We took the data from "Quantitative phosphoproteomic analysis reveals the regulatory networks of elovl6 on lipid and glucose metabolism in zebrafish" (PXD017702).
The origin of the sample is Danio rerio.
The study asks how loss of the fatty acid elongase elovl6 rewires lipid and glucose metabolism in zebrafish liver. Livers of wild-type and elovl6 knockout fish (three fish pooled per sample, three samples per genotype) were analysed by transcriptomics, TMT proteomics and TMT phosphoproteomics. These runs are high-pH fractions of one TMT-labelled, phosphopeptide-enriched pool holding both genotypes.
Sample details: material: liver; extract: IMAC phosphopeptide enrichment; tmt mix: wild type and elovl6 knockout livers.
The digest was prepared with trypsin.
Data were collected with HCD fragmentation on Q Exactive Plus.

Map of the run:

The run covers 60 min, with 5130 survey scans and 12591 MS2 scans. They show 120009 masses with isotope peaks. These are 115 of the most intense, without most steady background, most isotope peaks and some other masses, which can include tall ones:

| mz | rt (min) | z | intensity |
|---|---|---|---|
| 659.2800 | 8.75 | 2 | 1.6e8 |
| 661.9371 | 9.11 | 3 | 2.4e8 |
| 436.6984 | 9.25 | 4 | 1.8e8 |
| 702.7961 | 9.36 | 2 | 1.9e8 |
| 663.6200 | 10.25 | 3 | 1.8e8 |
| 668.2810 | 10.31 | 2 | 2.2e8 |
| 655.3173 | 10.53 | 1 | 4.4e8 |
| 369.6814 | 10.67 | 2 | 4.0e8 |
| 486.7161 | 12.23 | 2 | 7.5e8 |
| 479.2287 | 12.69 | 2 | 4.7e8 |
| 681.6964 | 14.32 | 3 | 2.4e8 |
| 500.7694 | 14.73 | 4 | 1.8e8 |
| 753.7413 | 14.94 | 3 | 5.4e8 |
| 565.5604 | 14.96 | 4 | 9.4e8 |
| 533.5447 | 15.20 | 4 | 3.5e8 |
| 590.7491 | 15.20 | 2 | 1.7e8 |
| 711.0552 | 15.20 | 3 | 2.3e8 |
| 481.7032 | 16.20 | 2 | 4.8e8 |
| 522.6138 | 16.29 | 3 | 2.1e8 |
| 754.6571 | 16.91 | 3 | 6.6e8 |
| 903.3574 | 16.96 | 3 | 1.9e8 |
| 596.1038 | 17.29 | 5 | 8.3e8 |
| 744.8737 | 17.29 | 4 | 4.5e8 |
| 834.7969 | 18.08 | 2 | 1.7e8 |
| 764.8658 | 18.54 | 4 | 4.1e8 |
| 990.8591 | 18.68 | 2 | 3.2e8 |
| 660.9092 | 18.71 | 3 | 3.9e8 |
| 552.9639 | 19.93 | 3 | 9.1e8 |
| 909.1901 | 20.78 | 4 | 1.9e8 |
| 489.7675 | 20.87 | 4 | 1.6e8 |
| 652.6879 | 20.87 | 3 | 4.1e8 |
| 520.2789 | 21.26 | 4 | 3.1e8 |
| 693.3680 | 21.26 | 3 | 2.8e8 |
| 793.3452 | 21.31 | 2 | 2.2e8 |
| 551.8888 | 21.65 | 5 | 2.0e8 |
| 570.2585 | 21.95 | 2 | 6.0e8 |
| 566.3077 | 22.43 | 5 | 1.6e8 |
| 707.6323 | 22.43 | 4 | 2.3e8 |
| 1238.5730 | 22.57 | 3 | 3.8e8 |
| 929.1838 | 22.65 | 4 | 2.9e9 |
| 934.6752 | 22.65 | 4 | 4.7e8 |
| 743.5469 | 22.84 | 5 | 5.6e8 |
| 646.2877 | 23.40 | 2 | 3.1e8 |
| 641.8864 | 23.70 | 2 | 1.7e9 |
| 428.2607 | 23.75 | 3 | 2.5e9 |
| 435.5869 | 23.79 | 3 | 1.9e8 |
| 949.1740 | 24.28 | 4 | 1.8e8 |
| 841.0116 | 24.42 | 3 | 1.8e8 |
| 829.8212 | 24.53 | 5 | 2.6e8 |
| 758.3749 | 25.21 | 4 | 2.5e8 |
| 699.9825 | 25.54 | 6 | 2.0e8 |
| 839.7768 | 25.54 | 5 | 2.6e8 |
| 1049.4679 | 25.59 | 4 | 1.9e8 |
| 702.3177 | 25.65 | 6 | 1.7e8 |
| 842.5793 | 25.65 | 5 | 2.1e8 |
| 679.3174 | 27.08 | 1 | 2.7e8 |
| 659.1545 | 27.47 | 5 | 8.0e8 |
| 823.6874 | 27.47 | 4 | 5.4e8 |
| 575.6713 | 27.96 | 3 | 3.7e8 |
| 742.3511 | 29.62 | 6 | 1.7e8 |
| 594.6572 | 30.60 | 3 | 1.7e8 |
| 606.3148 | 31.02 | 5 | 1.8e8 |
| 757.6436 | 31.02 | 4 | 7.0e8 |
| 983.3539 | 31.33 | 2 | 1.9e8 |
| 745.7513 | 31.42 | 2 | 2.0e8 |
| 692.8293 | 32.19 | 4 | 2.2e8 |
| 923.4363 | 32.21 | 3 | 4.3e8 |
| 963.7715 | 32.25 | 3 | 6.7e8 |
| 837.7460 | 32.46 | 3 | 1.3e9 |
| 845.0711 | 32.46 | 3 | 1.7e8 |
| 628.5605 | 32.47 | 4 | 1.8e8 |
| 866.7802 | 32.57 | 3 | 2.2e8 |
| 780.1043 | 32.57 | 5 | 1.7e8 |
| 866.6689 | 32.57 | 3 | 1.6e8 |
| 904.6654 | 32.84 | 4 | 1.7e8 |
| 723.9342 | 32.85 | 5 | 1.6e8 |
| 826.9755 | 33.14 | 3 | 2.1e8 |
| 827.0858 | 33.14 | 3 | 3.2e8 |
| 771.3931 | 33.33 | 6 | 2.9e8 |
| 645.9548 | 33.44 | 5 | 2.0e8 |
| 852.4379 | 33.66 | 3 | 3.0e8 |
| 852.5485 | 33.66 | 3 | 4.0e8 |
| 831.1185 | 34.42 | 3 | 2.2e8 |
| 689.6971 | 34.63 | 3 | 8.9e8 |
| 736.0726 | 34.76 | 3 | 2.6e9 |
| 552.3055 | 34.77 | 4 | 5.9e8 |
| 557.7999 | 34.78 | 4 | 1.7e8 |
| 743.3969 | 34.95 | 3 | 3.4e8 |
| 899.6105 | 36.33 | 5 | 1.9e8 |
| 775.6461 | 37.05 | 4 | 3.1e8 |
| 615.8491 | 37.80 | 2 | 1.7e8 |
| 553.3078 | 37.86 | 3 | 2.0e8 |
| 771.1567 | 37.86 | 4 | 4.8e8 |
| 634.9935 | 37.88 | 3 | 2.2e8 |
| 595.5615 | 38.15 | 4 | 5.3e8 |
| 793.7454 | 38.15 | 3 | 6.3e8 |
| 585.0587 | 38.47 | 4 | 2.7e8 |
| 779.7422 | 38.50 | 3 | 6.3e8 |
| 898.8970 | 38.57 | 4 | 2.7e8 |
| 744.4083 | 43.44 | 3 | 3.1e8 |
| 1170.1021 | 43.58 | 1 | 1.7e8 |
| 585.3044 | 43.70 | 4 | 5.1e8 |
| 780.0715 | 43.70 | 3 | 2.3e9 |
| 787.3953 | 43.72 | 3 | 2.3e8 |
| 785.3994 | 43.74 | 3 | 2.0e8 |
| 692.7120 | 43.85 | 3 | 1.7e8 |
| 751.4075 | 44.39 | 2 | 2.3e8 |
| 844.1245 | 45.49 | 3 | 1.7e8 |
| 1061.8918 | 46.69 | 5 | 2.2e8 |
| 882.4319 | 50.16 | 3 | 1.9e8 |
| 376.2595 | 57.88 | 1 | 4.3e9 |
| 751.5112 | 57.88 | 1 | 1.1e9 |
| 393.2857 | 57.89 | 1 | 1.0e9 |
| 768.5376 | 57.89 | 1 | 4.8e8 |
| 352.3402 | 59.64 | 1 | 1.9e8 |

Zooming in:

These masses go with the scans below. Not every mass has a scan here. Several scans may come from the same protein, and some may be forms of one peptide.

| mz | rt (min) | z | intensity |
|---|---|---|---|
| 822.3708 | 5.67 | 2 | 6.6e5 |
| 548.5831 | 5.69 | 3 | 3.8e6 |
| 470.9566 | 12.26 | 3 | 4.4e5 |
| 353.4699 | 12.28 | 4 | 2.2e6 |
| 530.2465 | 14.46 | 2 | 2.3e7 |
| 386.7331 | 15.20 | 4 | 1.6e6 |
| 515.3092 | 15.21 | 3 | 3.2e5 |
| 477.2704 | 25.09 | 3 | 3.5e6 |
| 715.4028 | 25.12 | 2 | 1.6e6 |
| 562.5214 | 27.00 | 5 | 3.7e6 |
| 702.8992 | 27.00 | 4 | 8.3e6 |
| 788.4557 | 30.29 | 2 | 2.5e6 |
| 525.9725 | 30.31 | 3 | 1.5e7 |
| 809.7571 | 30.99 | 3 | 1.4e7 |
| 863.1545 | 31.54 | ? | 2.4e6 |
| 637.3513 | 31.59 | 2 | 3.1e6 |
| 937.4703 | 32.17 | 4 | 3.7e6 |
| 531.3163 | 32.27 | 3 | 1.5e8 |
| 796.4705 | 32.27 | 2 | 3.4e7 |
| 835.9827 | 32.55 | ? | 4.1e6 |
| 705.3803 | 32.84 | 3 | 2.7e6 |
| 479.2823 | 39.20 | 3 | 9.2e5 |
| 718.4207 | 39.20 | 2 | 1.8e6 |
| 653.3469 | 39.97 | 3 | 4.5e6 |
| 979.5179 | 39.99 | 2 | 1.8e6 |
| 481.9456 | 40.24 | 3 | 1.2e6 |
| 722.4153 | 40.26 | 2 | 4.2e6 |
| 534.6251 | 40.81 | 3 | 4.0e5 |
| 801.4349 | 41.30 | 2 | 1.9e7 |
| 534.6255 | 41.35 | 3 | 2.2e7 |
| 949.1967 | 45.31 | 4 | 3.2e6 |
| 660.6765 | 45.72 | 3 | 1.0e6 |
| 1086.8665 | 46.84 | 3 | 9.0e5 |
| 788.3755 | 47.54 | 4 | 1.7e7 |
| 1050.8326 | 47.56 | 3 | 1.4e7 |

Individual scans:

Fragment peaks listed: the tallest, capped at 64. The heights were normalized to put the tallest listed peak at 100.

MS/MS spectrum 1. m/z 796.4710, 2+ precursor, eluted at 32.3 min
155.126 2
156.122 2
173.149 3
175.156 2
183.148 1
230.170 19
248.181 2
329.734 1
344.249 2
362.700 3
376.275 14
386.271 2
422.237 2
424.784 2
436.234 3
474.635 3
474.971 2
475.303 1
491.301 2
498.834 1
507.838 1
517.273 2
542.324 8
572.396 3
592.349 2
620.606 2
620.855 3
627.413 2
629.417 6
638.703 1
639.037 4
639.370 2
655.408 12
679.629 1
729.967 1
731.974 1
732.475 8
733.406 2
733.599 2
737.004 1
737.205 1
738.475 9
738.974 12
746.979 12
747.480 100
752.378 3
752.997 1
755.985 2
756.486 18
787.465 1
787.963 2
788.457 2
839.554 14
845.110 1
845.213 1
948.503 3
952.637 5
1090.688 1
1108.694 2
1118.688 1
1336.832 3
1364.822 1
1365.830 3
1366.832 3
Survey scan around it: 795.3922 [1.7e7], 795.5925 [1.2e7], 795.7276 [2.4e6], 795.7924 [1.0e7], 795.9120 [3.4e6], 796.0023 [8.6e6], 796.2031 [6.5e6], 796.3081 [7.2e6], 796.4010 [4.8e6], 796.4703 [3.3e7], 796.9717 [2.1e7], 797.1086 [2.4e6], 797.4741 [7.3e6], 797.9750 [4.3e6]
Best match: (+229.16)-RSS(+79.97)LPIGPVK(+229.16)
Confidence in the match: leaning, 75%
Next best: (+229.16)-RS(+79.97)SLPIGPVK(+229.16) (doubtful, 25%)
Protein: DENN domain-containing protein 4C isoform X1 (dennd4c, A0A8M2BE44)
Fragment ions, taking the likeliest candidate: 747.480 parent-98^2, 230.170 cleaved tag, 376.275 y1, 839.554 y6, 655.408 b4-98, 542.324 b3-98, 629.417 y4, 952.637 y7, 572.396 y3, 386.271 b1, 787.963 parent-17^2, 1108.694 y9-98, 787.465 parent-18^2, 1118.688 b9-98

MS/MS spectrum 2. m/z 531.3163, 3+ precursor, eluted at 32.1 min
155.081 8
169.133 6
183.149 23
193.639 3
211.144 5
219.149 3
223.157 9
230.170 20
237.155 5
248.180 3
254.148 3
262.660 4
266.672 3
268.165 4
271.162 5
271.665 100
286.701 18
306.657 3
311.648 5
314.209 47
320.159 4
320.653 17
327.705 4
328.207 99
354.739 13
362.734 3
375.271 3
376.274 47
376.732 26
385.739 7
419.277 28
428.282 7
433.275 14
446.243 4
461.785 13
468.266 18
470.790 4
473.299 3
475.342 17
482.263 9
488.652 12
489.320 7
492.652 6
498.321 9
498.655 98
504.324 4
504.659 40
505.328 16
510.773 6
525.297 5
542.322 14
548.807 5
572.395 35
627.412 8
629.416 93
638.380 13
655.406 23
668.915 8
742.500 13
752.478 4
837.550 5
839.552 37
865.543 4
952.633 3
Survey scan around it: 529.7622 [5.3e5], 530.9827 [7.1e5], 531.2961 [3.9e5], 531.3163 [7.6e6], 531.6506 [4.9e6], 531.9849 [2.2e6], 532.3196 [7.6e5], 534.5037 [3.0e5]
Best match: (+229.16)-RSS(+79.97)LPIGPVK(+229.16)
Confidence in the match: confident, 98%
Protein: DENN domain-containing protein 4C isoform X1 (dennd4c, A0A8M2BE44)
Fragment ions: 271.665 b3-98^2, 328.207 b4-98^2, 498.655 parent-98^3, 629.416 y4, 376.274 y1, 839.552 y6, 572.395 y3, 376.732 b5-98^2, 655.406 b4-98, 183.149 internal-LP-28, 230.170 cleaved tag, 286.701 y3^2, 320.653 b3^2, 475.342 y2, 542.322 b3-98, 433.275 b6-98^2, 742.500 y5, 461.785 b7-98^2, 482.263 b6^2, 155.081 internal-GP, 510.773 b7^2, 211.144 internal-LP, 237.155 b2^2, 311.648 b3-18^2, 268.165 internal-PIG, 865.543 b6-98, 193.639 b1^2, 254.148 internal-GPV, 473.299 b2, 952.633 y7

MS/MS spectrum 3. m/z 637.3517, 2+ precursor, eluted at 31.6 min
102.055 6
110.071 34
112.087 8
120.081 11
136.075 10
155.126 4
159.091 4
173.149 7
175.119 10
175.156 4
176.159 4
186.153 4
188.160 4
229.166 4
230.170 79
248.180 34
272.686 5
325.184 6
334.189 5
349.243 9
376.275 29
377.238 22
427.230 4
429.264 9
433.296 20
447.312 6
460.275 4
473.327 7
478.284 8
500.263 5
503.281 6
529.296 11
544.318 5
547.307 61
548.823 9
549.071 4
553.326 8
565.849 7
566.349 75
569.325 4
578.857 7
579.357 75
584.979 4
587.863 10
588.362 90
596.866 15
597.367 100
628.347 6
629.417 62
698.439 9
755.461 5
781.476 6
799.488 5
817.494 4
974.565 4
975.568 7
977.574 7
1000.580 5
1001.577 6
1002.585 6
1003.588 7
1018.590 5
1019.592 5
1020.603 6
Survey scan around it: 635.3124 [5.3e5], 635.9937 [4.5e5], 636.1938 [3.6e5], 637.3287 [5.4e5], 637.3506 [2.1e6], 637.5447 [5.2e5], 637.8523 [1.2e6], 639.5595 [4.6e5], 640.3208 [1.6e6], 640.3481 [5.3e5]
Best match: (+229.16)-FTS(+79.97)PVGK(+229.16)
Confidence in the match: confident, 99%
Protein: MAP7 domain-containing protein 3 (map7d3, A0A8M1QLL1)
Fragment ions: 588.362 parent-98^2, 230.170 cleaved tag, 629.417 y4, 547.307 b3-98, 376.275 y1, 377.238 b1, 433.296 y2, 120.081 imm. F, 349.243 a1, 698.439 y5-98, 478.284 b2, 628.347 parent-18^2, 799.488 y6-98, 460.275 b2-18

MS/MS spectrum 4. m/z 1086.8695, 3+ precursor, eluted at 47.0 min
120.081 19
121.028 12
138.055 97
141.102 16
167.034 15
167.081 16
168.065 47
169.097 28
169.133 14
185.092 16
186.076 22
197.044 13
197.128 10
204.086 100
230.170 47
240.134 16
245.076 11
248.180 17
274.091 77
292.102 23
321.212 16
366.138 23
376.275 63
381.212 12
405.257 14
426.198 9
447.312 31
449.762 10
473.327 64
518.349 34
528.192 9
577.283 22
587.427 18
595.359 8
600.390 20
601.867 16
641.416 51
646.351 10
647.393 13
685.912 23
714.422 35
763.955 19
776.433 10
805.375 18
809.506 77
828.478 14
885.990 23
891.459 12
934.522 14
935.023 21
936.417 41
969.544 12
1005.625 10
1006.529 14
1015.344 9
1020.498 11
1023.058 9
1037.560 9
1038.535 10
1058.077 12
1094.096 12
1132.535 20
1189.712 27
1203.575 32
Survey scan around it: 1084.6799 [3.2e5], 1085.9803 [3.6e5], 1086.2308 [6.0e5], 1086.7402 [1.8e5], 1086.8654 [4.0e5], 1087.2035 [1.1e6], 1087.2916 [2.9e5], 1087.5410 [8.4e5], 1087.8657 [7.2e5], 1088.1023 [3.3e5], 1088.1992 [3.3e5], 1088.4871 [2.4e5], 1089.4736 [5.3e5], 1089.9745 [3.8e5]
Best match: (+229.16)-DMTPMMPVAPSS(+79.97)PETSTPSPVPAPAPK(+229.16)
Confidence in the match: tentative, 50%
Next best: (+229.16)-DMTPMMPVAPS(+79.97)SPETSTPSPVPAPAPK(+229.16) (doubtful, 15%); (+229.16)-DMTPMMPVAPSSPETST(+79.97)PSPVPAPAPK(+229.16) (doubtful, 10%); (+229.16)-DMTPMMPVAPSSPETS(+79.97)TPSPVPAPAPK(+229.16) (doubtful, 5%); something else (doubtful, 20%)
Protein: MAP7 domain-containing protein 3 (map7d3, A0A8M1QLL1)
Fragment ions, taking the likeliest candidate: 809.506 y6, 473.327 y2, 376.275 y1, 641.416 y4, 230.170 cleaved tag, 936.417 b6, 1203.575 b9, 1189.712 y10, 577.283 b3, 1132.535 b8, 805.375 b5, 240.134 internal-APA, 321.212 y4^2, 405.257 y6^2, 381.212 internal-PSPV, 1005.625 y8, 595.359 y10^2

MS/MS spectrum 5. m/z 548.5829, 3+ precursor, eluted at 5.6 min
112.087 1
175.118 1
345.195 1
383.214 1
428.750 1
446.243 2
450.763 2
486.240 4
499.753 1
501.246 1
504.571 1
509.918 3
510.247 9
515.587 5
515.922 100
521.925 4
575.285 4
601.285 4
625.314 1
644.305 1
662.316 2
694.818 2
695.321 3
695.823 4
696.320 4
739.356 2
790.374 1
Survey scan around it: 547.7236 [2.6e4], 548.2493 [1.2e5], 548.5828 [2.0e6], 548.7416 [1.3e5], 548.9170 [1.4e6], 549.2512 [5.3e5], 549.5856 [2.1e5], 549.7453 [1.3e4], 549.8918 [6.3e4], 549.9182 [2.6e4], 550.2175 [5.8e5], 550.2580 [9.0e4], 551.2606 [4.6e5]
Best match: (+229.16)-DTESQNNQRS(+79.97)R
Confidence in the match: confident, 99%
Protein: Formin-binding protein 4 (fnbp4, F1QGN0)
Fragment ions: 515.922 parent-98^3, 575.285 b3, 601.285 y10-98^2, 486.240 y8-98^2, 446.243 b2, 662.316 b4, 345.195 b1, 790.374 b5, 175.118 y1, 644.305 b4-18, 112.087 imm. R-17

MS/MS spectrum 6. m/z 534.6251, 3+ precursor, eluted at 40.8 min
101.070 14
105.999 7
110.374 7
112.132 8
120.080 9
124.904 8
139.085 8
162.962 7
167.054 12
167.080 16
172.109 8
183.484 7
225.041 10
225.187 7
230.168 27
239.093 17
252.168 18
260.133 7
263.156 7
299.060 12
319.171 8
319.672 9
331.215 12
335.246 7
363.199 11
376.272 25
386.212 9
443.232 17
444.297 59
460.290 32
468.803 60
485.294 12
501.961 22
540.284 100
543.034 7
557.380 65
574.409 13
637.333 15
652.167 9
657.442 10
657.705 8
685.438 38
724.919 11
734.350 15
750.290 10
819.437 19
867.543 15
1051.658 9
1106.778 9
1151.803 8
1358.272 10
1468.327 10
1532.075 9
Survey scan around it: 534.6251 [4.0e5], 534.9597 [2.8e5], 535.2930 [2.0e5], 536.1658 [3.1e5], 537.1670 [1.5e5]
Best match: (+229.16)-TILQLS(+79.97)PPGPNR
Confidence in the match: confident, 99%
Protein: Formin-binding protein 4 (fnbp4, F1QGN0)
Fragment ions: 540.284 y5, 557.380 b3, 444.297 b2, 685.438 b4, 230.168 cleaved tag, 501.961 parent-98^3, 819.437 y8-98, 443.232 y4, 637.333 y6, 867.543 b6-98, 101.070 imm. Q, 331.215 b1, 657.442 a4, 386.212 y3, 319.171 y6^2

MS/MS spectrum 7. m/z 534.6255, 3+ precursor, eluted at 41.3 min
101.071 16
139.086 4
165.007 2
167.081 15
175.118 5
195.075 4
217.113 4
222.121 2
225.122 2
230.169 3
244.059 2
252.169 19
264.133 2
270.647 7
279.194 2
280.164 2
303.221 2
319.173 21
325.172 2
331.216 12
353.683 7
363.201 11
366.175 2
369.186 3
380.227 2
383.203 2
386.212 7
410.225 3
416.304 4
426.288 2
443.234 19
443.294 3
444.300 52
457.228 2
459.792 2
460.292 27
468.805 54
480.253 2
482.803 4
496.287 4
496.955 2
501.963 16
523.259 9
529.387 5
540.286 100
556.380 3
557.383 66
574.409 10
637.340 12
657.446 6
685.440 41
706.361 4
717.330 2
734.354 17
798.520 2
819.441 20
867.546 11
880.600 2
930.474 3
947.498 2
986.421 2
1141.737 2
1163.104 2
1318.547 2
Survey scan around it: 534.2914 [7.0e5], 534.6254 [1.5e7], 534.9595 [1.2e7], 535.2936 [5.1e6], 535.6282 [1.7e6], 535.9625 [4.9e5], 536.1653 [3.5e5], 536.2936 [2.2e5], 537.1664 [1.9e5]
The same precursor as scan 6. Shared peaks include scan 6's b2, b3, b4, y3, y4, y5, y6 and y6^2.
Best match: (+229.16)-TILQLS(+79.97)PPGPNR
Confidence in the match: confident, 99%
Protein: Formin-binding protein 4 (fnbp4, F1QGN0)
Fragment ions: 540.286 y5, 557.383 b3, 444.300 b2, 685.440 b4, 319.173 y6^2, 819.441 y8-98, 443.234 y4, 501.963 parent-98^3, 101.071 imm. Q, 331.216 b1, 637.340 y6, 867.546 b6-98, 523.259 y5-17, 270.647 y5^2, 386.212 y3, 353.683 y7-98^2, 657.446 a4, 175.118 y1, 529.387 a3, 416.304 a2, 706.361 y7-98, 230.169 cleaved tag, 410.225 y8-98^2, 369.186 y3-17, 426.288 b2-18, 798.520 b5, 366.175 internal-PGPN, 303.221 a1, 222.121 y4^2

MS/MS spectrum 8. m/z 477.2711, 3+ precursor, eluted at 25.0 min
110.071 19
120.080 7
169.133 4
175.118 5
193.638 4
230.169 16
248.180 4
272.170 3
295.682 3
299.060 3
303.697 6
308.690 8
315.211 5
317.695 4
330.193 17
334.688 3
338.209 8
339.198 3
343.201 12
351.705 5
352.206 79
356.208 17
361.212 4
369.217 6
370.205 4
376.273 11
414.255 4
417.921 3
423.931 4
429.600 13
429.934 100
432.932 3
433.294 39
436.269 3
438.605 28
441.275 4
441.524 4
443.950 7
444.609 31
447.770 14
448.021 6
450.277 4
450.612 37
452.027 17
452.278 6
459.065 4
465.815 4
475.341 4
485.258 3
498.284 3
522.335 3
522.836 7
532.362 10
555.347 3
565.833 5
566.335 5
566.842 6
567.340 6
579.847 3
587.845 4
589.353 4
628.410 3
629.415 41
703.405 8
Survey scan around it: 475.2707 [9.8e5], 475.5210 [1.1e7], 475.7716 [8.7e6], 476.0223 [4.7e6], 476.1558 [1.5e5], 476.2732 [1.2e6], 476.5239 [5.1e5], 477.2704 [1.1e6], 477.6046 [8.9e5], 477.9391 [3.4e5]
Compared with scan 3, this peptide measures about 156.10 Da heavier. Shared peaks include scan 3's y1, y2 and y4.
Best match: (+229.16)-RFTS(+79.97)PVGK(+229.16)
Confidence in the match: fairly confident, 90%
Next best: (+229.16)-RFT(+79.97)SPVGK(+229.16) (doubtful, 10%)
Protein: MAP7 domain-containing protein 3 (map7d3, A0A8M1QLL1)
Fragment ions, taking the likeliest candidate: 352.206 b4-98^2, 629.415 y4, 433.294 y2, 444.609 parent-98^3, 230.169 cleaved tag, 376.273 y1, 532.362 y3, 308.690 b3-18^2, 703.405 b4-98, 120.080 imm. F, 315.211 y4^2, 317.695 b3^2, 193.638 b1^2

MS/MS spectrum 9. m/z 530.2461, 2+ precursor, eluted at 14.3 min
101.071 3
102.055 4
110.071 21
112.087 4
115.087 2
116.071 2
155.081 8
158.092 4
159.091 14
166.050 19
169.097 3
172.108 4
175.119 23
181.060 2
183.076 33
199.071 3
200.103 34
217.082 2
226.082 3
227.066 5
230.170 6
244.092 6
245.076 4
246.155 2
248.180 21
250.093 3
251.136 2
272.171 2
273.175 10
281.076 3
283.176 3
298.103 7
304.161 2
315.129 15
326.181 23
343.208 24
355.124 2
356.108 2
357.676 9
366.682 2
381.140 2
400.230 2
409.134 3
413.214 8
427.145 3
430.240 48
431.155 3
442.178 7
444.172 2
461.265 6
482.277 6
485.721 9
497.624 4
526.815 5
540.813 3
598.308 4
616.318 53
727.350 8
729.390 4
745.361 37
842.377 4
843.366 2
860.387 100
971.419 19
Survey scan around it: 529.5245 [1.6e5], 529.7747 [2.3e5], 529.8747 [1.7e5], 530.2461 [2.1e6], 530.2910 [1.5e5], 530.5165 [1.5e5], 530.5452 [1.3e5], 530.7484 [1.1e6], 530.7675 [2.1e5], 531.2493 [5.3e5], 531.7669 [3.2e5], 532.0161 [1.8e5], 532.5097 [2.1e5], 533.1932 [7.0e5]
Best match: AQDEWSPAR
Confidence in the match: confident, 99%
Protein: Mannosyl-oligosaccharide 1,2-alpha-mannosidase IA isoform X1 (LOC101882461, A0AC58HI94)
Fragment ions: 860.387 y7, 616.318 y5, 430.240 y4, 745.361 y6, 200.103 b2, 183.076 b2-17, 343.208 y3, 326.181 y3-17, 175.119 y1, 971.419 y8-17, 315.129 b3, 159.091 imm. W, 485.721 y8-18^2, 413.214 y4-17, 727.350 y6-18, 298.103 b3-17, 244.092 internal-QD, 227.066 internal-DE-18, 112.087 imm. R-17, 172.108 a2, 842.377 y7-18, 102.055 imm. E, 245.076 internal-DE, 598.308 y5-18, 158.092 y1-17, 169.097 internal-PA, 431.155 internal-DEW, 427.145 b4-17, 101.071 imm. Q, 843.366 y7-17, 246.155 y2, 444.172 b4, 217.082 internal-DE-28

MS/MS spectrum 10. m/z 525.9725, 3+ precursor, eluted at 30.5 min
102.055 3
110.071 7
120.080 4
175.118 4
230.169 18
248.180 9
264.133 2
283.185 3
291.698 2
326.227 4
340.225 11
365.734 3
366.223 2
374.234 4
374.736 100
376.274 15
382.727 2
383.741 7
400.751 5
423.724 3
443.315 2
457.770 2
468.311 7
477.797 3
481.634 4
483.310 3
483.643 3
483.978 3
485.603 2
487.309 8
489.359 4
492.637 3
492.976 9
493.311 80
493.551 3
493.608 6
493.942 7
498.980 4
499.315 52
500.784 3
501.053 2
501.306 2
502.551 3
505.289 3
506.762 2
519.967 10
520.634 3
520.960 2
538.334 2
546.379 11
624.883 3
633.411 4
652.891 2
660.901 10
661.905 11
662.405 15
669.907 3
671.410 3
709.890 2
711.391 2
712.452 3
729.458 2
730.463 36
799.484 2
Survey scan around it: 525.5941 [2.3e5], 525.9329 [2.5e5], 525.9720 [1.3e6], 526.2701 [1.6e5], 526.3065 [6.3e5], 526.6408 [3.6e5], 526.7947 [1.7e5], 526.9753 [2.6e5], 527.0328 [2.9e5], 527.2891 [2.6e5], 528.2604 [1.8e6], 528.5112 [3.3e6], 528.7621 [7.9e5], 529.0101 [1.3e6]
Best match: (+229.16)-VRPPS(+79.97)PSGLK(+229.16)
Confidence in the match: confident, 99%
Protein: MAP7 domain-containing protein 3 (map7d3, A0A8M1QLL1)
Fragment ions: 374.736 b5-98^2, 493.311 parent-98^3, 730.463 y5, 230.169 cleaved tag, 376.274 y1, 340.225 b4^2, 546.379 y3, 519.967 parent-18^3, 468.311 b2-17, 633.411 y4, 489.359 y2, 283.185 b3-17^2, 712.452 y5-18, 365.734 y5^2, 423.724 b5^2, 506.762 b7-18^2, 291.698 b3^2, 799.484 y6-98

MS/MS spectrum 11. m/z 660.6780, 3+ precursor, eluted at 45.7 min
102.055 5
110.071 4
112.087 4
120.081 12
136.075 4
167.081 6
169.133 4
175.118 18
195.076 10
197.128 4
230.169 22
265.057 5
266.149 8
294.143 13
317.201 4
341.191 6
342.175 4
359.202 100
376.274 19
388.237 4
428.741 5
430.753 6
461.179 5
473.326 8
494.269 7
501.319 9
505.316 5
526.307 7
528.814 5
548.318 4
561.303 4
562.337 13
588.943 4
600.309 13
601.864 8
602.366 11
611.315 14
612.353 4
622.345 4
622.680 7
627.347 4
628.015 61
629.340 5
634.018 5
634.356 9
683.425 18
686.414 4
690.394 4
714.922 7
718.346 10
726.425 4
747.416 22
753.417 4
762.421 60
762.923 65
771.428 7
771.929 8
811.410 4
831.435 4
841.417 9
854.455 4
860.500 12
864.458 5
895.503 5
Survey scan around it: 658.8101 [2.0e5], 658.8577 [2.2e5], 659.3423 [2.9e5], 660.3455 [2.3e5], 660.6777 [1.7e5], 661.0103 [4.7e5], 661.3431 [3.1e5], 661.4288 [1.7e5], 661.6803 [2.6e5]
Best match: (+229.16)-SALLS(+79.97)PDRLPFDPSR
Confidence in the match: confident, 99%
Protein: Ribosomal RNA processing protein 1 homolog A (rrp1, A0A8M9QJV2)
Fragment ions: 359.202 y3, 762.923 b12-98^2+i, 628.015 parent-98^3, 762.421 b12-98^2, 230.169 cleaved tag, 683.425 b5-98, 175.118 y1, 600.309 y10^2, 120.081 imm. F, 718.346 y6, 501.319 b3, 473.326 a3, 526.307 b8-98^2, 494.269 y8^2, 341.191 y3-18, 895.503 b7-98, 265.057 internal-S(+79.97)P, 342.175 y3-17, 388.237 b2, 811.410 b12^2, 112.087 imm. R-17, 831.435 y7, 317.201 b1, 854.455 b14-98^2

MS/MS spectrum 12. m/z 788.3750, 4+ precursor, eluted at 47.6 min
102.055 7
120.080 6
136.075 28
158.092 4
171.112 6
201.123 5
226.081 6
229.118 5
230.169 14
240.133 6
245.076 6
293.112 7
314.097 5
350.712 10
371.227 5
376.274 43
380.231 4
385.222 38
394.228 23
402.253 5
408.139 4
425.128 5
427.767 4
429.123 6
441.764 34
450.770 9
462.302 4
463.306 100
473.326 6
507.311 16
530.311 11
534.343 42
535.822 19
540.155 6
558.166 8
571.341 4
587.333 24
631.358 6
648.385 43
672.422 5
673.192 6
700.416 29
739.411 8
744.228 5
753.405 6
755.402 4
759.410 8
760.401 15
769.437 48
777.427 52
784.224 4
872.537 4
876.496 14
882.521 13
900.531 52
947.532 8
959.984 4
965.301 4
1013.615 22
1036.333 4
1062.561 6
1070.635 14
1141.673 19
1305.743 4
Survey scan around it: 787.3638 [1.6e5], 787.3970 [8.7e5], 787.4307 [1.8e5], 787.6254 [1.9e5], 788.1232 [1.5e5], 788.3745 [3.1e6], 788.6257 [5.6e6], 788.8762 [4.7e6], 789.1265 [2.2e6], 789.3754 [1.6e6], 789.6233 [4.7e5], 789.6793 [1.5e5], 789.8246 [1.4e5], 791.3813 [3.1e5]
Best match: (+229.16)-ATQGLSLLGAYEDS(+79.97)EDEDAVENASK(+229.16)
Confidence in the match: fairly confident, 90%
Next best: (+229.16)-ATQGLSLLGAY(+79.97)EDSEDEDAVENASK(+229.16) (doubtful, 10%)
Protein: Formin-binding protein 4 (fnbp4, F1QGN0)
Fragment ions, taking the likeliest candidate: 463.306 y2, 777.427 y5, 900.531 b7, 769.437 b6-18, 648.385 y4, 376.274 y1, 534.343 y3, 700.416 b5, 136.075 imm. Y, 587.333 b4, 1013.615 b8, 1141.673 b10, 760.401 y5-17, 876.496 y6, 230.169 cleaved tag, 1070.635 b9, 882.521 b7-18, 530.311 b3, 947.532 y7, 759.410 y5-18, 293.112 internal-YE, 102.055 imm. E, 171.112 internal-GL, 245.076 internal-ED, 1062.561 y8, 631.358 y4-17, 201.123 internal-LS, 402.253 b2, 371.227 internal-GLSL, 229.118 internal-VE, 672.422 a5, 872.537 a7, 408.139 internal-YED

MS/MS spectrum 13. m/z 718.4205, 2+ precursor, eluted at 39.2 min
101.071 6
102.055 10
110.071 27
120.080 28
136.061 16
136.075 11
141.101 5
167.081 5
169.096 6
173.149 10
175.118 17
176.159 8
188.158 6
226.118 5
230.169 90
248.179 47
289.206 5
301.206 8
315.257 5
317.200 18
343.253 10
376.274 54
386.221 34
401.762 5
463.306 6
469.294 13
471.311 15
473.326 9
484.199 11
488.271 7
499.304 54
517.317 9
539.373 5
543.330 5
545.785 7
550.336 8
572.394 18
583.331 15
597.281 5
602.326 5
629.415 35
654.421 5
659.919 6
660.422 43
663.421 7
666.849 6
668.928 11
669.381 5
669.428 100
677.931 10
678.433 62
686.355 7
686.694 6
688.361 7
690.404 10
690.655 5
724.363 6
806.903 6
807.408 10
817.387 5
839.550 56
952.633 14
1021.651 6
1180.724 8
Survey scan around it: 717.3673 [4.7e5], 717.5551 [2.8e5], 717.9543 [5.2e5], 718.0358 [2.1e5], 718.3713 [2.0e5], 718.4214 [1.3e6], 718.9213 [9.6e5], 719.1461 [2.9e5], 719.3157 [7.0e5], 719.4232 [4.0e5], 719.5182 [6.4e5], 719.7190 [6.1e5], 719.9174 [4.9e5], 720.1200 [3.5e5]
Against scan 2, this peptide measures about 156.10 Da lighter. Shared peaks include that scan's y1, y3, y4, y6 and y7. Shifted by that mass: that scan's b2 to 317.200 (b1 here).
Best match: (+229.16)-SS(+79.97)LPIGPVK(+229.16)
Confidence in the match: confident, 99%
Protein: DENN domain-containing protein 4C isoform X1 (dennd4c, A0A8M2BE44)
Fragment ions: 669.428 parent-98^2, 230.169 cleaved tag, 839.550 y6, 376.274 y1, 499.304 b3-98, 629.415 y4, 386.221 b2-98, 317.200 b1, 572.394 y3, 952.633 y7, 484.199 b2, 1021.651 y8-98, 597.281 b3, 289.206 a1

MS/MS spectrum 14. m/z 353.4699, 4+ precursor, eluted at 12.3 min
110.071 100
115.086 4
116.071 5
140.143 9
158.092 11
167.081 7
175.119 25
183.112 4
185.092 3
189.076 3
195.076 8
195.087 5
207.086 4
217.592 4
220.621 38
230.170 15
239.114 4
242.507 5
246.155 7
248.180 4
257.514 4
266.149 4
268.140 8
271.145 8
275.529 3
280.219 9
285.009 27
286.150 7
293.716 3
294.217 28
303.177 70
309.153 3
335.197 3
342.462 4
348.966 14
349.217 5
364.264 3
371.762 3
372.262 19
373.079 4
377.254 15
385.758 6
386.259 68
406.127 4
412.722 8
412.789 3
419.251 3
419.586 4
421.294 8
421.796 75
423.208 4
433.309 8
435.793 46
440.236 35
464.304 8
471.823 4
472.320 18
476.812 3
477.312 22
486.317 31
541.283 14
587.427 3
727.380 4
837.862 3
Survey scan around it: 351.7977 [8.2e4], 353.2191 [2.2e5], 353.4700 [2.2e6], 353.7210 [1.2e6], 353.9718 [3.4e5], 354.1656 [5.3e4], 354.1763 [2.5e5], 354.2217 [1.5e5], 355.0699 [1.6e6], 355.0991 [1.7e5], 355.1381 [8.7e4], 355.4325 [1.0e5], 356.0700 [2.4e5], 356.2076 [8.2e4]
Best match: (+229.16)-K(+229.16)PSVTHGAR
Confidence in the match: confident, 99%
Protein: Mannosyl-oligosaccharide 1,2-alpha-mannosidase IA isoform X1 (LOC101882461, A0AC58HI94)
Fragment ions: 110.071 imm. H, 303.177 y3, 386.259 b3^2, 435.793 b4^2, 220.621 y4^2, 440.236 y4, 486.317 b5^2, 294.217 b1^2, 175.119 y1, 477.312 b5-18^2, 377.254 b3-18^2, 230.170 cleaved tag, 348.966 parent-18^4, 541.283 y5, 158.092 y1-17, 271.145 y5^2, 412.722 y8^2, 167.081 internal-PS-18, 246.155 y2, 286.150 y3-17, 349.217 parent-17^4, 195.087 internal-HG, 239.114 internal-TH, 423.208 y4-17, 727.380 y7, 185.092 internal-PS, 587.427 b1

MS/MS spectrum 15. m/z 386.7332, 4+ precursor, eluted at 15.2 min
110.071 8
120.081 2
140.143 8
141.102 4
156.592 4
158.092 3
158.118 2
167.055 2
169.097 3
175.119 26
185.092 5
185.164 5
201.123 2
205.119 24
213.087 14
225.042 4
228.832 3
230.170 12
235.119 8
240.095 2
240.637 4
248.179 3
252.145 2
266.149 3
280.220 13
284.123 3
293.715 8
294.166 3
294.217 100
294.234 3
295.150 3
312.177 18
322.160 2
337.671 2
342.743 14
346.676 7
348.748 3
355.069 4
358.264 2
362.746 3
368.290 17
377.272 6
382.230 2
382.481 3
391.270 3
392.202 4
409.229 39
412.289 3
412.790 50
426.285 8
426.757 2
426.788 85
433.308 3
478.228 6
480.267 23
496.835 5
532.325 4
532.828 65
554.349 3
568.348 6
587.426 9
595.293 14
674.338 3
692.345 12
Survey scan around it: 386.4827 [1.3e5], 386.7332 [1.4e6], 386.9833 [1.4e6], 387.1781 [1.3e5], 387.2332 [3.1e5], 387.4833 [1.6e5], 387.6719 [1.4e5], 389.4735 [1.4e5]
Best match: (+229.16)-K(+229.16)PPAPDAPHR
Confidence in the match: confident, 99%
Protein: Rho-associated protein kinase 2 (rock2a, A0AB32U3E8)
Fragment ions: 294.217 b1^2, 426.788 b4^2, 532.828 b6^2, 409.229 y3, 175.119 y1, 205.119 y3^2, 480.267 y4, 312.177 y2, 213.087 internal-PD, 342.743 b2^2, 595.293 y5, 230.170 cleaved tag, 692.345 y6, 587.426 b1, 235.119 internal-PH, 110.071 imm. H, 346.676 y6^2, 478.228 internal-PPAPD, 568.348 b7^2, 185.092 internal-PD-28, 240.637 y4^2, 156.592 y2^2, 392.202 y3-17, 141.102 internal-PA-28, 266.149 internal-PPA, 295.150 y2-17, 169.097 internal-PA, 158.092 y1-17, 674.338 y6-18, 294.166 y2-18, 284.123 internal-APD, 391.270 b3^2, 382.481 parent-18^4+i, 382.230 parent-18^4, 337.671 y6-18^2

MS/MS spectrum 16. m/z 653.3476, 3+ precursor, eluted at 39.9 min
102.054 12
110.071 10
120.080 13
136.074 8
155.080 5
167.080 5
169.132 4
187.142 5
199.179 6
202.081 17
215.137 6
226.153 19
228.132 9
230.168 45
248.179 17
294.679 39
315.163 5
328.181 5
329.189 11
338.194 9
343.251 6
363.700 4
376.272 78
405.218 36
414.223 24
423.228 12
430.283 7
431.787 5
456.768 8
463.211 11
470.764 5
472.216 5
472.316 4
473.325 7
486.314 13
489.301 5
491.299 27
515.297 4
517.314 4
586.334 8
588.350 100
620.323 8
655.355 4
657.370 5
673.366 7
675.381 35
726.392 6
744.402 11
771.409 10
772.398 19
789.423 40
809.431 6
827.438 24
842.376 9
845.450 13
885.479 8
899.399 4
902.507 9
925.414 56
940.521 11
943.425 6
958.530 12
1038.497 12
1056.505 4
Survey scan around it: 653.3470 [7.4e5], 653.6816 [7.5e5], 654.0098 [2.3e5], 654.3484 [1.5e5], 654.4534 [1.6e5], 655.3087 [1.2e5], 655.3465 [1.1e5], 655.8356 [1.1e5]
Best match: (+229.16)-LSSS(+79.97)SATLLNSPDK(+229.16)
Confidence in the match: leaning, 70%
Next best: (+229.16)-LSSSS(+79.97)ATLLNSPDK(+229.16) (doubtful, 25%); (+229.16)-LSS(+79.97)SSATLLNSPDK(+229.16) (doubtful, 5%)
Protein: MAP7 domain-containing protein 3 (map7d3, A0A8M1QLL1)
Fragment ions, taking the likeliest candidate: 588.350 y3, 376.272 y1, 925.414 b7-18, 230.168 cleaved tag, 789.423 y5, 294.679 y3^2, 675.381 y4, 491.299 y2, 772.398 y5-17, 202.081 internal-NS, 845.450 b7-98, 958.530 b8-98, 1038.497 b8-18, 329.189 y4-18^2, 744.402 b6-98, 771.409 y5-18, 842.376 b6, 228.132 internal-LN, 338.194 y4^2, 902.507 y6, 885.479 y6-17, 586.334 b4-98, 673.366 b5-98, 430.283 b2, 943.425 b7, 343.251 b1, 215.137 internal-TL, 315.163 internal-LNS, 187.142 internal-TL-28, 657.370 y4-18, 1056.505 b8, 517.314 b3

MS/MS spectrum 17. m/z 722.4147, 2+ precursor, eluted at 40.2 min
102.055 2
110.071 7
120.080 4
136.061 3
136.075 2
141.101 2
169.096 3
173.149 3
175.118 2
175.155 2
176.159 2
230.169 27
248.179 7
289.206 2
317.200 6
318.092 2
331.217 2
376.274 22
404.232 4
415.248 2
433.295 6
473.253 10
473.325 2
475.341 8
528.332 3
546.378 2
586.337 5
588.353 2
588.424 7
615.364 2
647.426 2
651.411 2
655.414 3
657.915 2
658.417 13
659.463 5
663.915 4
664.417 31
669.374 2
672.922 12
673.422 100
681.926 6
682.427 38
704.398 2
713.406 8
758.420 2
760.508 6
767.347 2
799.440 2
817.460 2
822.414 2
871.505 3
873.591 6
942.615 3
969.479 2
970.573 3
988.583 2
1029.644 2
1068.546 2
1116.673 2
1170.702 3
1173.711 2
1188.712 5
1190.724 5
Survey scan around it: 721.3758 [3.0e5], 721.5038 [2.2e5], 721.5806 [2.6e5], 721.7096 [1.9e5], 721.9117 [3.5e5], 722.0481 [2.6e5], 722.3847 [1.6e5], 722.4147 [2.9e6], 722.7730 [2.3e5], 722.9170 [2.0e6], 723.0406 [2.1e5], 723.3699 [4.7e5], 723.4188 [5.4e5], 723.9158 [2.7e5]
Best match: (+229.16)-SSS(+79.97)LTALVK(+229.16)
Confidence in the match: confident, 98%
Protein: DENN domain-containing protein 4C isoform X1 (dennd4c, A0A8M2BE44)
Fragment ions: 673.422 parent-98^2, 230.169 cleaved tag, 376.274 y1, 473.253 b3-98, 475.341 y2, 713.406 parent-18^2, 588.424 y3, 760.508 y5, 873.591 y6, 317.200 b1, 659.463 y4, 586.337 b4-98, 404.232 b2, 871.505 b7-98, 970.573 b8-98, 942.615 y7-98, 758.420 b6-98, 289.206 a1, 1029.644 y8-98, 767.347 b5-18, 969.479 b7, 1068.546 b8

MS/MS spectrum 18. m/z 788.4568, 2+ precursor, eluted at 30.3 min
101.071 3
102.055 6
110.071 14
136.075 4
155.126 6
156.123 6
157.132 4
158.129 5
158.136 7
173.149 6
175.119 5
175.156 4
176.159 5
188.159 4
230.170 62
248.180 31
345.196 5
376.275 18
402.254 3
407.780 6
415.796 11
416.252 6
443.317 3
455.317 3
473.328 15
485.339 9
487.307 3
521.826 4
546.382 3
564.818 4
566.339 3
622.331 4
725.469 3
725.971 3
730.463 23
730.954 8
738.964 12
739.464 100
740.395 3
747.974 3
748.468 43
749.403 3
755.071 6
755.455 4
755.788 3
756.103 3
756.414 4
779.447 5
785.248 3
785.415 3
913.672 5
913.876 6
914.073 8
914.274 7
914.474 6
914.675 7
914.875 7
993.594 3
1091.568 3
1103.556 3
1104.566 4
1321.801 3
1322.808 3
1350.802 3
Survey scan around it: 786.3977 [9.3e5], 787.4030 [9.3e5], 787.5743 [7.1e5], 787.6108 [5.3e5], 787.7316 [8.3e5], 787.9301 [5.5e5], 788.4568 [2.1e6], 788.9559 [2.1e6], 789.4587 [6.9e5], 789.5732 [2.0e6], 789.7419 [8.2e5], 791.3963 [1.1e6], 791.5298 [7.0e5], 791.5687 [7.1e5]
Same neutral mass as scan 10, at another charge and at about the same time. Recurring here: scan 10's y1, y3 and y5.
Best match: (+229.16)-VRPPS(+79.97)PSGLK(+229.16)
Confidence in the match: fairly confident, 90%
Protein: MAP7 domain-containing protein 3 (map7d3, A0A8M1QLL1)
Fragment ions: 739.464 parent-98^2, 230.170 cleaved tag, 748.468 b5-98, 730.463 y5, 376.275 y1, 485.339 b2, 779.447 parent-18^2, 546.382 y3, 1091.568 y8, 993.594 y8-98

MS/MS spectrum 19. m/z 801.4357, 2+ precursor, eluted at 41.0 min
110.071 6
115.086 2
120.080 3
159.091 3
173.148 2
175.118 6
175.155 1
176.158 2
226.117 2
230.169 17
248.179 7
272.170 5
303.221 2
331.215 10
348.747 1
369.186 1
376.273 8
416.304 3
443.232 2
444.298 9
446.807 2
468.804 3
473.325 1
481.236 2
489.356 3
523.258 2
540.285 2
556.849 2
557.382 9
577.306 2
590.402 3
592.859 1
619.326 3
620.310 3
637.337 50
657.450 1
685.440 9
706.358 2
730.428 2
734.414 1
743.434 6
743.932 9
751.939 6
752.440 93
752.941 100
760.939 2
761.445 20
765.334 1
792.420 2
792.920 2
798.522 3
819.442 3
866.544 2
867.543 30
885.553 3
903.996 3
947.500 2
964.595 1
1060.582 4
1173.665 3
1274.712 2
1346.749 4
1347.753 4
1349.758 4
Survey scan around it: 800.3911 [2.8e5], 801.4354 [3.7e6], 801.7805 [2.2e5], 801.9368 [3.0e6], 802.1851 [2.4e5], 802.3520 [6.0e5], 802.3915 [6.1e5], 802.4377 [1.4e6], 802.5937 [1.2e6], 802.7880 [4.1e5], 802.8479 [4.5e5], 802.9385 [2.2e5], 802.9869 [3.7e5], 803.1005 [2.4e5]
The same neutral mass as scan 7, at another charge and at about the same time. Shared peaks include scan 7's b2, b3, b4, b5, y1, y4, y5 and y6.
Best match: (+229.16)-TILQLS(+79.97)PPGPNR
Confidence in the match: confident, 99%
Protein: Formin-binding protein 4 (fnbp4, F1QGN0)
Fragment ions: 752.941 parent-98^2+i, 752.440 parent-98^2, 637.337 y6, 867.543 b6-98, 230.169 cleaved tag, 331.215 b1, 444.298 b2, 685.440 b4, 557.382 b3, 175.118 y1, 1060.582 y10-98, 798.522 b5, 620.310 y6-17, 819.442 y8-98, 1173.665 y11-98, 416.304 a2, 303.221 a1, 947.500 b6-18, 540.285 y5, 443.232 y4, 706.358 y7-98, 792.920 parent-17^2, 523.258 y5-17, 792.420 parent-18^2, 369.186 y3-17, 964.595 b7-98

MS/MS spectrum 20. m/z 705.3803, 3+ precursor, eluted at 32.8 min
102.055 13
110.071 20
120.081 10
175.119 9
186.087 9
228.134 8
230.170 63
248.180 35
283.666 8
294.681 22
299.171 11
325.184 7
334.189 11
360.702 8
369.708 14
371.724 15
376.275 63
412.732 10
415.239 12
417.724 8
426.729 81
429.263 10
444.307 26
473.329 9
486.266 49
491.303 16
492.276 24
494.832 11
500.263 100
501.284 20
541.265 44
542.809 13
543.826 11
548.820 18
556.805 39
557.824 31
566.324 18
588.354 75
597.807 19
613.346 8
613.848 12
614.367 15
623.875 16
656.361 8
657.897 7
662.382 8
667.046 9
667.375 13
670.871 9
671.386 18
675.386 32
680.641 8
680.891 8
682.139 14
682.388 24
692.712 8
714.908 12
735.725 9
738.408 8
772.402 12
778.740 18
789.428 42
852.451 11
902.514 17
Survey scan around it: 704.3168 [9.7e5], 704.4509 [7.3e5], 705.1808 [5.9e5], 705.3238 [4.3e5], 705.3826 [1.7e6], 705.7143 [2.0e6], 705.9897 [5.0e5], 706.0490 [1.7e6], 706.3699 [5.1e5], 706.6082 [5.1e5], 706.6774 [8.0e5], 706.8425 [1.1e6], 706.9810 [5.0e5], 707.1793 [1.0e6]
Best match: (+229.16)-RLSSS(+79.97)SATLLNSPDK(+229.16)
Confidence in the match: tentative, 60%
Next best: (+229.16)-RLSS(+79.97)SSATLLNSPDK(+229.16) (doubtful, 25%); (+229.16)-RLS(+79.97)SSSATLLNSPDK(+229.16) (doubtful, 10%); (+229.16)-RLSSSS(+79.97)ATLLNSPDK(+229.16) (doubtful, 5%)
Protein: MAP7 domain-containing protein 3 (map7d3, A0A8M1QLL1)
Fragment ions, taking the likeliest candidate: 588.354 y3, 230.170 cleaved tag, 376.275 y1, 541.265 b8-18^2, 789.428 y5, 675.386 y4, 557.824 b9-98^2, 294.681 y3^2, 501.284 b8-98^2, 597.807 b9-18^2, 671.386 b11-98^2, 902.514 y6, 491.303 y2, 614.367 b10-98^2, 371.724 b5-98^2, 415.239 b6-98^2, 714.908 b12-98^2, 772.402 y5-17

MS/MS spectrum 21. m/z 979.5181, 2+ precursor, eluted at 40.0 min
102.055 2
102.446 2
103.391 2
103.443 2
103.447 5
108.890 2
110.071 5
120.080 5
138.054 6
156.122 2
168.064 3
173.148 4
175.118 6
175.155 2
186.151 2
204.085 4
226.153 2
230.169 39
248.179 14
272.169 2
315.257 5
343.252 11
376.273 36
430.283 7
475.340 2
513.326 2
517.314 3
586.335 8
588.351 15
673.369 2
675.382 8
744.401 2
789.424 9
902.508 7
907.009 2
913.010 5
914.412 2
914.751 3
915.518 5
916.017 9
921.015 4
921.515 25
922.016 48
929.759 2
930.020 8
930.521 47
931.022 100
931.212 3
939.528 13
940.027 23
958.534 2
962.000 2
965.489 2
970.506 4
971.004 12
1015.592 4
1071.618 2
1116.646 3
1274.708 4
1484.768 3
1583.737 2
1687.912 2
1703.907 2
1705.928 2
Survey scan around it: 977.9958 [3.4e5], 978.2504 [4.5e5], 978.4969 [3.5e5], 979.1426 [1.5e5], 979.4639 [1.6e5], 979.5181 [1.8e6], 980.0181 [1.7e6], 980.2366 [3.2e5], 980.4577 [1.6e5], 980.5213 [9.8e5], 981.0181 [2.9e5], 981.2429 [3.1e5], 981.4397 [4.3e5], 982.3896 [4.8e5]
Best match: (+229.16)-LSSS(+79.97)SATLLNSPDK(+229.16)
Confidence in the match: fairly confident, 95%
Protein: MAP7 domain-containing protein 3 (map7d3, A0A8M1QLL1)
Fragment ions: 931.022 parent-98^2+i, 930.521 parent-98^2, 230.169 cleaved tag, 376.273 y1, 588.351 y3, 971.004 parent-17^2, 343.252 b1, 789.424 y5, 586.335 b4-98, 675.382 y4, 430.283 b2, 902.508 y6, 315.257 a1, 1274.708 y10, 970.506 parent-18^2, 1015.592 y7, 517.314 b3, 1484.768 b13-98, 1116.646 y8, 673.369 b5-98, 958.534 b8-98, 744.401 b6-98, 1071.618 b9-98

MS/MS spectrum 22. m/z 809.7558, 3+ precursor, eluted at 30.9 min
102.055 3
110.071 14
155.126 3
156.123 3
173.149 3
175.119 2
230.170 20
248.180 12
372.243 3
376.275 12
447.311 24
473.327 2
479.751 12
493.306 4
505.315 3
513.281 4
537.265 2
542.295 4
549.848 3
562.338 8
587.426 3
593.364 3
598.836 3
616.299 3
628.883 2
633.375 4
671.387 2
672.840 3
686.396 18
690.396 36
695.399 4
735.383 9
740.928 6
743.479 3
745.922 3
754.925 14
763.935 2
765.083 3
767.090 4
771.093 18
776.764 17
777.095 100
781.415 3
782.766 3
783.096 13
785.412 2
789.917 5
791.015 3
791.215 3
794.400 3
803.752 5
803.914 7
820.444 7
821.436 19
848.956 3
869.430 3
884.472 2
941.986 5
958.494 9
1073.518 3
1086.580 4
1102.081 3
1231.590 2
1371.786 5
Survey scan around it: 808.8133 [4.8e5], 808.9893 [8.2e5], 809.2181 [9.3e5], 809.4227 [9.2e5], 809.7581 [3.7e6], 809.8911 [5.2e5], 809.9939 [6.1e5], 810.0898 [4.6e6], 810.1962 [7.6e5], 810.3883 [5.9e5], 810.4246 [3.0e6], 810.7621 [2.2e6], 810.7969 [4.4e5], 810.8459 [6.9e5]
Best match: (+229.16)-K(+229.16)SS(+79.97)LELSADHMGADAK(+229.16)
Confidence in the match: tentative, 55%
Next best: (+229.16)-K(+229.16)S(+79.97)SLELSADHMGADAK(+229.16) (tentative, 40%)
Protein: DENN domain-containing protein 4C isoform X1 (dennd4c, A0A8M2BE44)
Fragment ions, taking the likeliest candidate: 777.095 parent-98^3, 690.396 y5, 447.311 y2, 230.170 cleaved tag, 821.436 y6, 686.396 b9-98^2, 110.071 imm. H, 754.925 b10-98^2, 479.751 y7^2, 376.275 y1, 958.494 y7, 735.383 b9^2, 562.338 y3, 820.444 b11-98^2, 803.914 b10^2, 941.986 b14-98^2, 1371.786 b9-98, 803.752 parent-18^3, 493.306 b5-98^2, 542.295 b5^2, 633.375 y4, 549.848 b6-98^2, 587.426 b1, 372.243 b3-98^2, 598.836 b6^2, 848.956 b12-98^2, 743.479 b3-98, 593.364 b7-98^2, 869.430 b11^2, 672.840 y11^2, 616.299 y10^2, 102.055 imm. E, 1073.518 y8, 628.883 b8-98^2, 884.472 b13-98^2, 1231.590 y10, 537.265 y8^2

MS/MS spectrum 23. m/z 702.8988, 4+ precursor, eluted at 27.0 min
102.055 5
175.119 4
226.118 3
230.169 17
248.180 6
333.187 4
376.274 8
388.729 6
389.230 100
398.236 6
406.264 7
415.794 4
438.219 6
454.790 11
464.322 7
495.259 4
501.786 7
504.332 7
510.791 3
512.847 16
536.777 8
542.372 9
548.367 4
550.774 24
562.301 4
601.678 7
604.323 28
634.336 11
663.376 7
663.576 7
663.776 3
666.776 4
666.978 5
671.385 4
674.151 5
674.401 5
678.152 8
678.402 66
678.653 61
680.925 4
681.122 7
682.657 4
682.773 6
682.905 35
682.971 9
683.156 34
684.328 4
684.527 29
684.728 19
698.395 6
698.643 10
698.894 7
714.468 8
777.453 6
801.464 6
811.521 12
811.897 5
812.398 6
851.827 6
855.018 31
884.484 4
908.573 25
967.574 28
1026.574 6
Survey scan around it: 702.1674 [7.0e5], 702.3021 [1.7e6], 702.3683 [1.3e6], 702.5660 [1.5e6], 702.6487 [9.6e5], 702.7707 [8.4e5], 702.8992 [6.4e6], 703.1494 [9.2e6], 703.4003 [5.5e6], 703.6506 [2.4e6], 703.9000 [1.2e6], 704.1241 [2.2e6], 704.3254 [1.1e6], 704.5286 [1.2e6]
Best match: (+229.16)-QRPPS(+79.97)PQPSATSK(+229.16)PPPIQK(+229.16)
Confidence in the match: fairly confident, 90%
Protein: MAP7 domain-containing protein 3 (map7d3, A0A8M1QLL1)
Fragment ions: 389.230 b5-98^2, 678.402 parent-98^4, 678.653 parent-98^4+i, 855.018 y12^2, 967.574 y14^2, 908.573 y6, 550.774 b7^2, 230.169 cleaved tag, 811.521 y5, 634.336 b13^3, 454.790 y6^2, 698.643 parent-17^4, 714.468 y4, 376.274 y1, 406.264 y5^2, 501.786 b7-98^2, 698.894 parent-17^4+i, 504.332 y2, 438.219 b5^2, 777.453 b5-98, 801.464 internal-PSATSK(+229.16), 698.395 parent-18^4, 226.118 internal-PQ

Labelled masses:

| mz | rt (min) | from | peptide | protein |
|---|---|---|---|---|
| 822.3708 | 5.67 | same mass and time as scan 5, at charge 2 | (+229.16)-DTESQNNQRS(+79.97)R | fnbp4 |
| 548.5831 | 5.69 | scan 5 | (+229.16)-DTESQNNQRS(+79.97)R | fnbp4 |
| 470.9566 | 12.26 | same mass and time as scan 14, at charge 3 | (+229.16)-K(+229.16)PSVTHGAR | Mannosyl-oligosaccharide 1,2-alpha-mannosidase IA isoform X1 (A0AC58HI94) |
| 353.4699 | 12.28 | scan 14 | (+229.16)-K(+229.16)PSVTHGAR | Mannosyl-oligosaccharide 1,2-alpha-mannosidase IA isoform X1 (A0AC58HI94) |
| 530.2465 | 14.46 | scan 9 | AQDEWSPAR | Mannosyl-oligosaccharide 1,2-alpha-mannosidase IA isoform X1 (A0AC58HI94) |
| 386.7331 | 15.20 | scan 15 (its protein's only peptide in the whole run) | (+229.16)-K(+229.16)PPAPDAPHR | rock2a (rests on one peptide) |
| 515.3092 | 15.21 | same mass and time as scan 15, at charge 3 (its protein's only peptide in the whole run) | (+229.16)-K(+229.16)PPAPDAPHR | rock2a (rests on one peptide) |
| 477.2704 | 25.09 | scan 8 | (+229.16)-RFTS(+79.97)PVGK(+229.16) (site uncertain) | map7d3 |
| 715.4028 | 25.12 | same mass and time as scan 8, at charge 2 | (+229.16)-RFTS(+79.97)PVGK(+229.16) (site uncertain) | map7d3 |
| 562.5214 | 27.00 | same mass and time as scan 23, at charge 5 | (+229.16)-QRPPS(+79.97)PQPSATSK(+229.16)PPPIQK(+229.16) | map7d3 |
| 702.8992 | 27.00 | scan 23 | (+229.16)-QRPPS(+79.97)PQPSATSK(+229.16)PPPIQK(+229.16) | map7d3 |
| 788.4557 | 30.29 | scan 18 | (+229.16)-VRPPS(+79.97)PSGLK(+229.16) | map7d3 |
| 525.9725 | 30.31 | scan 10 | (+229.16)-VRPPS(+79.97)PSGLK(+229.16) | map7d3 |
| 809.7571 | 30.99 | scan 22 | (+229.16)-K(+229.16)SS(+79.97)LELSADHMGADAK(+229.16) (site uncertain) | dennd4c |
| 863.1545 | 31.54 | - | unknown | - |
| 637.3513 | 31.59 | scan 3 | (+229.16)-FTS(+79.97)PVGK(+229.16) | map7d3 |
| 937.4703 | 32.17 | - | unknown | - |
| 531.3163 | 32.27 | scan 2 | (+229.16)-RSS(+79.97)LPIGPVK(+229.16) | dennd4c |
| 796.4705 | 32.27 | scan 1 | (+229.16)-RSS(+79.97)LPIGPVK(+229.16) (site uncertain) | dennd4c |
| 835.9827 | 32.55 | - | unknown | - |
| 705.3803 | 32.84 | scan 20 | (+229.16)-RLSSS(+79.97)SATLLNSPDK(+229.16) (site uncertain) | map7d3 |
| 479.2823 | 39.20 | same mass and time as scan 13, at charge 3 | (+229.16)-SS(+79.97)LPIGPVK(+229.16) | dennd4c |
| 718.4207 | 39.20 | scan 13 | (+229.16)-SS(+79.97)LPIGPVK(+229.16) | dennd4c |
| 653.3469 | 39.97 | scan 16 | (+229.16)-LSSS(+79.97)SATLLNSPDK(+229.16) (site uncertain) | map7d3 |
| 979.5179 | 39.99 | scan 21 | (+229.16)-LSSS(+79.97)SATLLNSPDK(+229.16) | map7d3 |
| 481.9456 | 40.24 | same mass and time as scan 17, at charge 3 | (+229.16)-SSS(+79.97)LTALVK(+229.16) | dennd4c |
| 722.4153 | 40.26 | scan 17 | (+229.16)-SSS(+79.97)LTALVK(+229.16) | dennd4c |
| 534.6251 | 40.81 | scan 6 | (+229.16)-TILQLS(+79.97)PPGPNR | fnbp4 |
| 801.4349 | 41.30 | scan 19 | (+229.16)-TILQLS(+79.97)PPGPNR | fnbp4 |
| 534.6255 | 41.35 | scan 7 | (+229.16)-TILQLS(+79.97)PPGPNR | fnbp4 |
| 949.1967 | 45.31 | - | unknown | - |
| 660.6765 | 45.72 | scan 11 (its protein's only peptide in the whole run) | (+229.16)-SALLS(+79.97)PDRLPFDPSR | rrp1 (rests on one peptide) |
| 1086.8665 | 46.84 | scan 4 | (+229.16)-DMTPMMPVAPSS(+79.97)PETSTPSPVPAPAPK(+229.16) (site uncertain) | map7d3 |
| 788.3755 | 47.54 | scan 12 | (+229.16)-ATQGLSLLGAYEDS(+79.97)EDEDAVENASK(+229.16) (site uncertain) | fnbp4 |
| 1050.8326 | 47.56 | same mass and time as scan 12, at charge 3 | (+229.16)-ATQGLSLLGAYEDS(+79.97)EDEDAVENASK(+229.16) (site uncertain) | fnbp4 |

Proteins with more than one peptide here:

- Scans 1, 2, 13, 17 and 22: 4 peptides of DENN domain-containing protein 4C isoform X1 (dennd4c, A0A8M2BE44). These scans cover residues 1114-1129, 1308-1317 and 1352-1360 of its 1943 residues.
- Scans 3, 4, 8, 10, 16, 18, 20, 21 and 23: 7 peptides of MAP7 domain-containing protein 3 (map7d3, A0A8M1QLL1). These scans cover residues 187-201, 298-305, 341-369 and 389-415 of its 742 residues.
- Scans 5, 6, 7, 12 and 19: 3 peptides of Formin-binding protein 4 (fnbp4, F1QGN0). These scans cover residues 13-24, 66-90 and 313-323 of its 853 residues.
- Scans 9 and 14: 2 peptides of Mannosyl-oligosaccharide 1,2-alpha-mannosidase IA isoform X1 (LOC101882461, A0AC58HI94). These scans cover residues 98-106 and 116-124 of its 637 residues.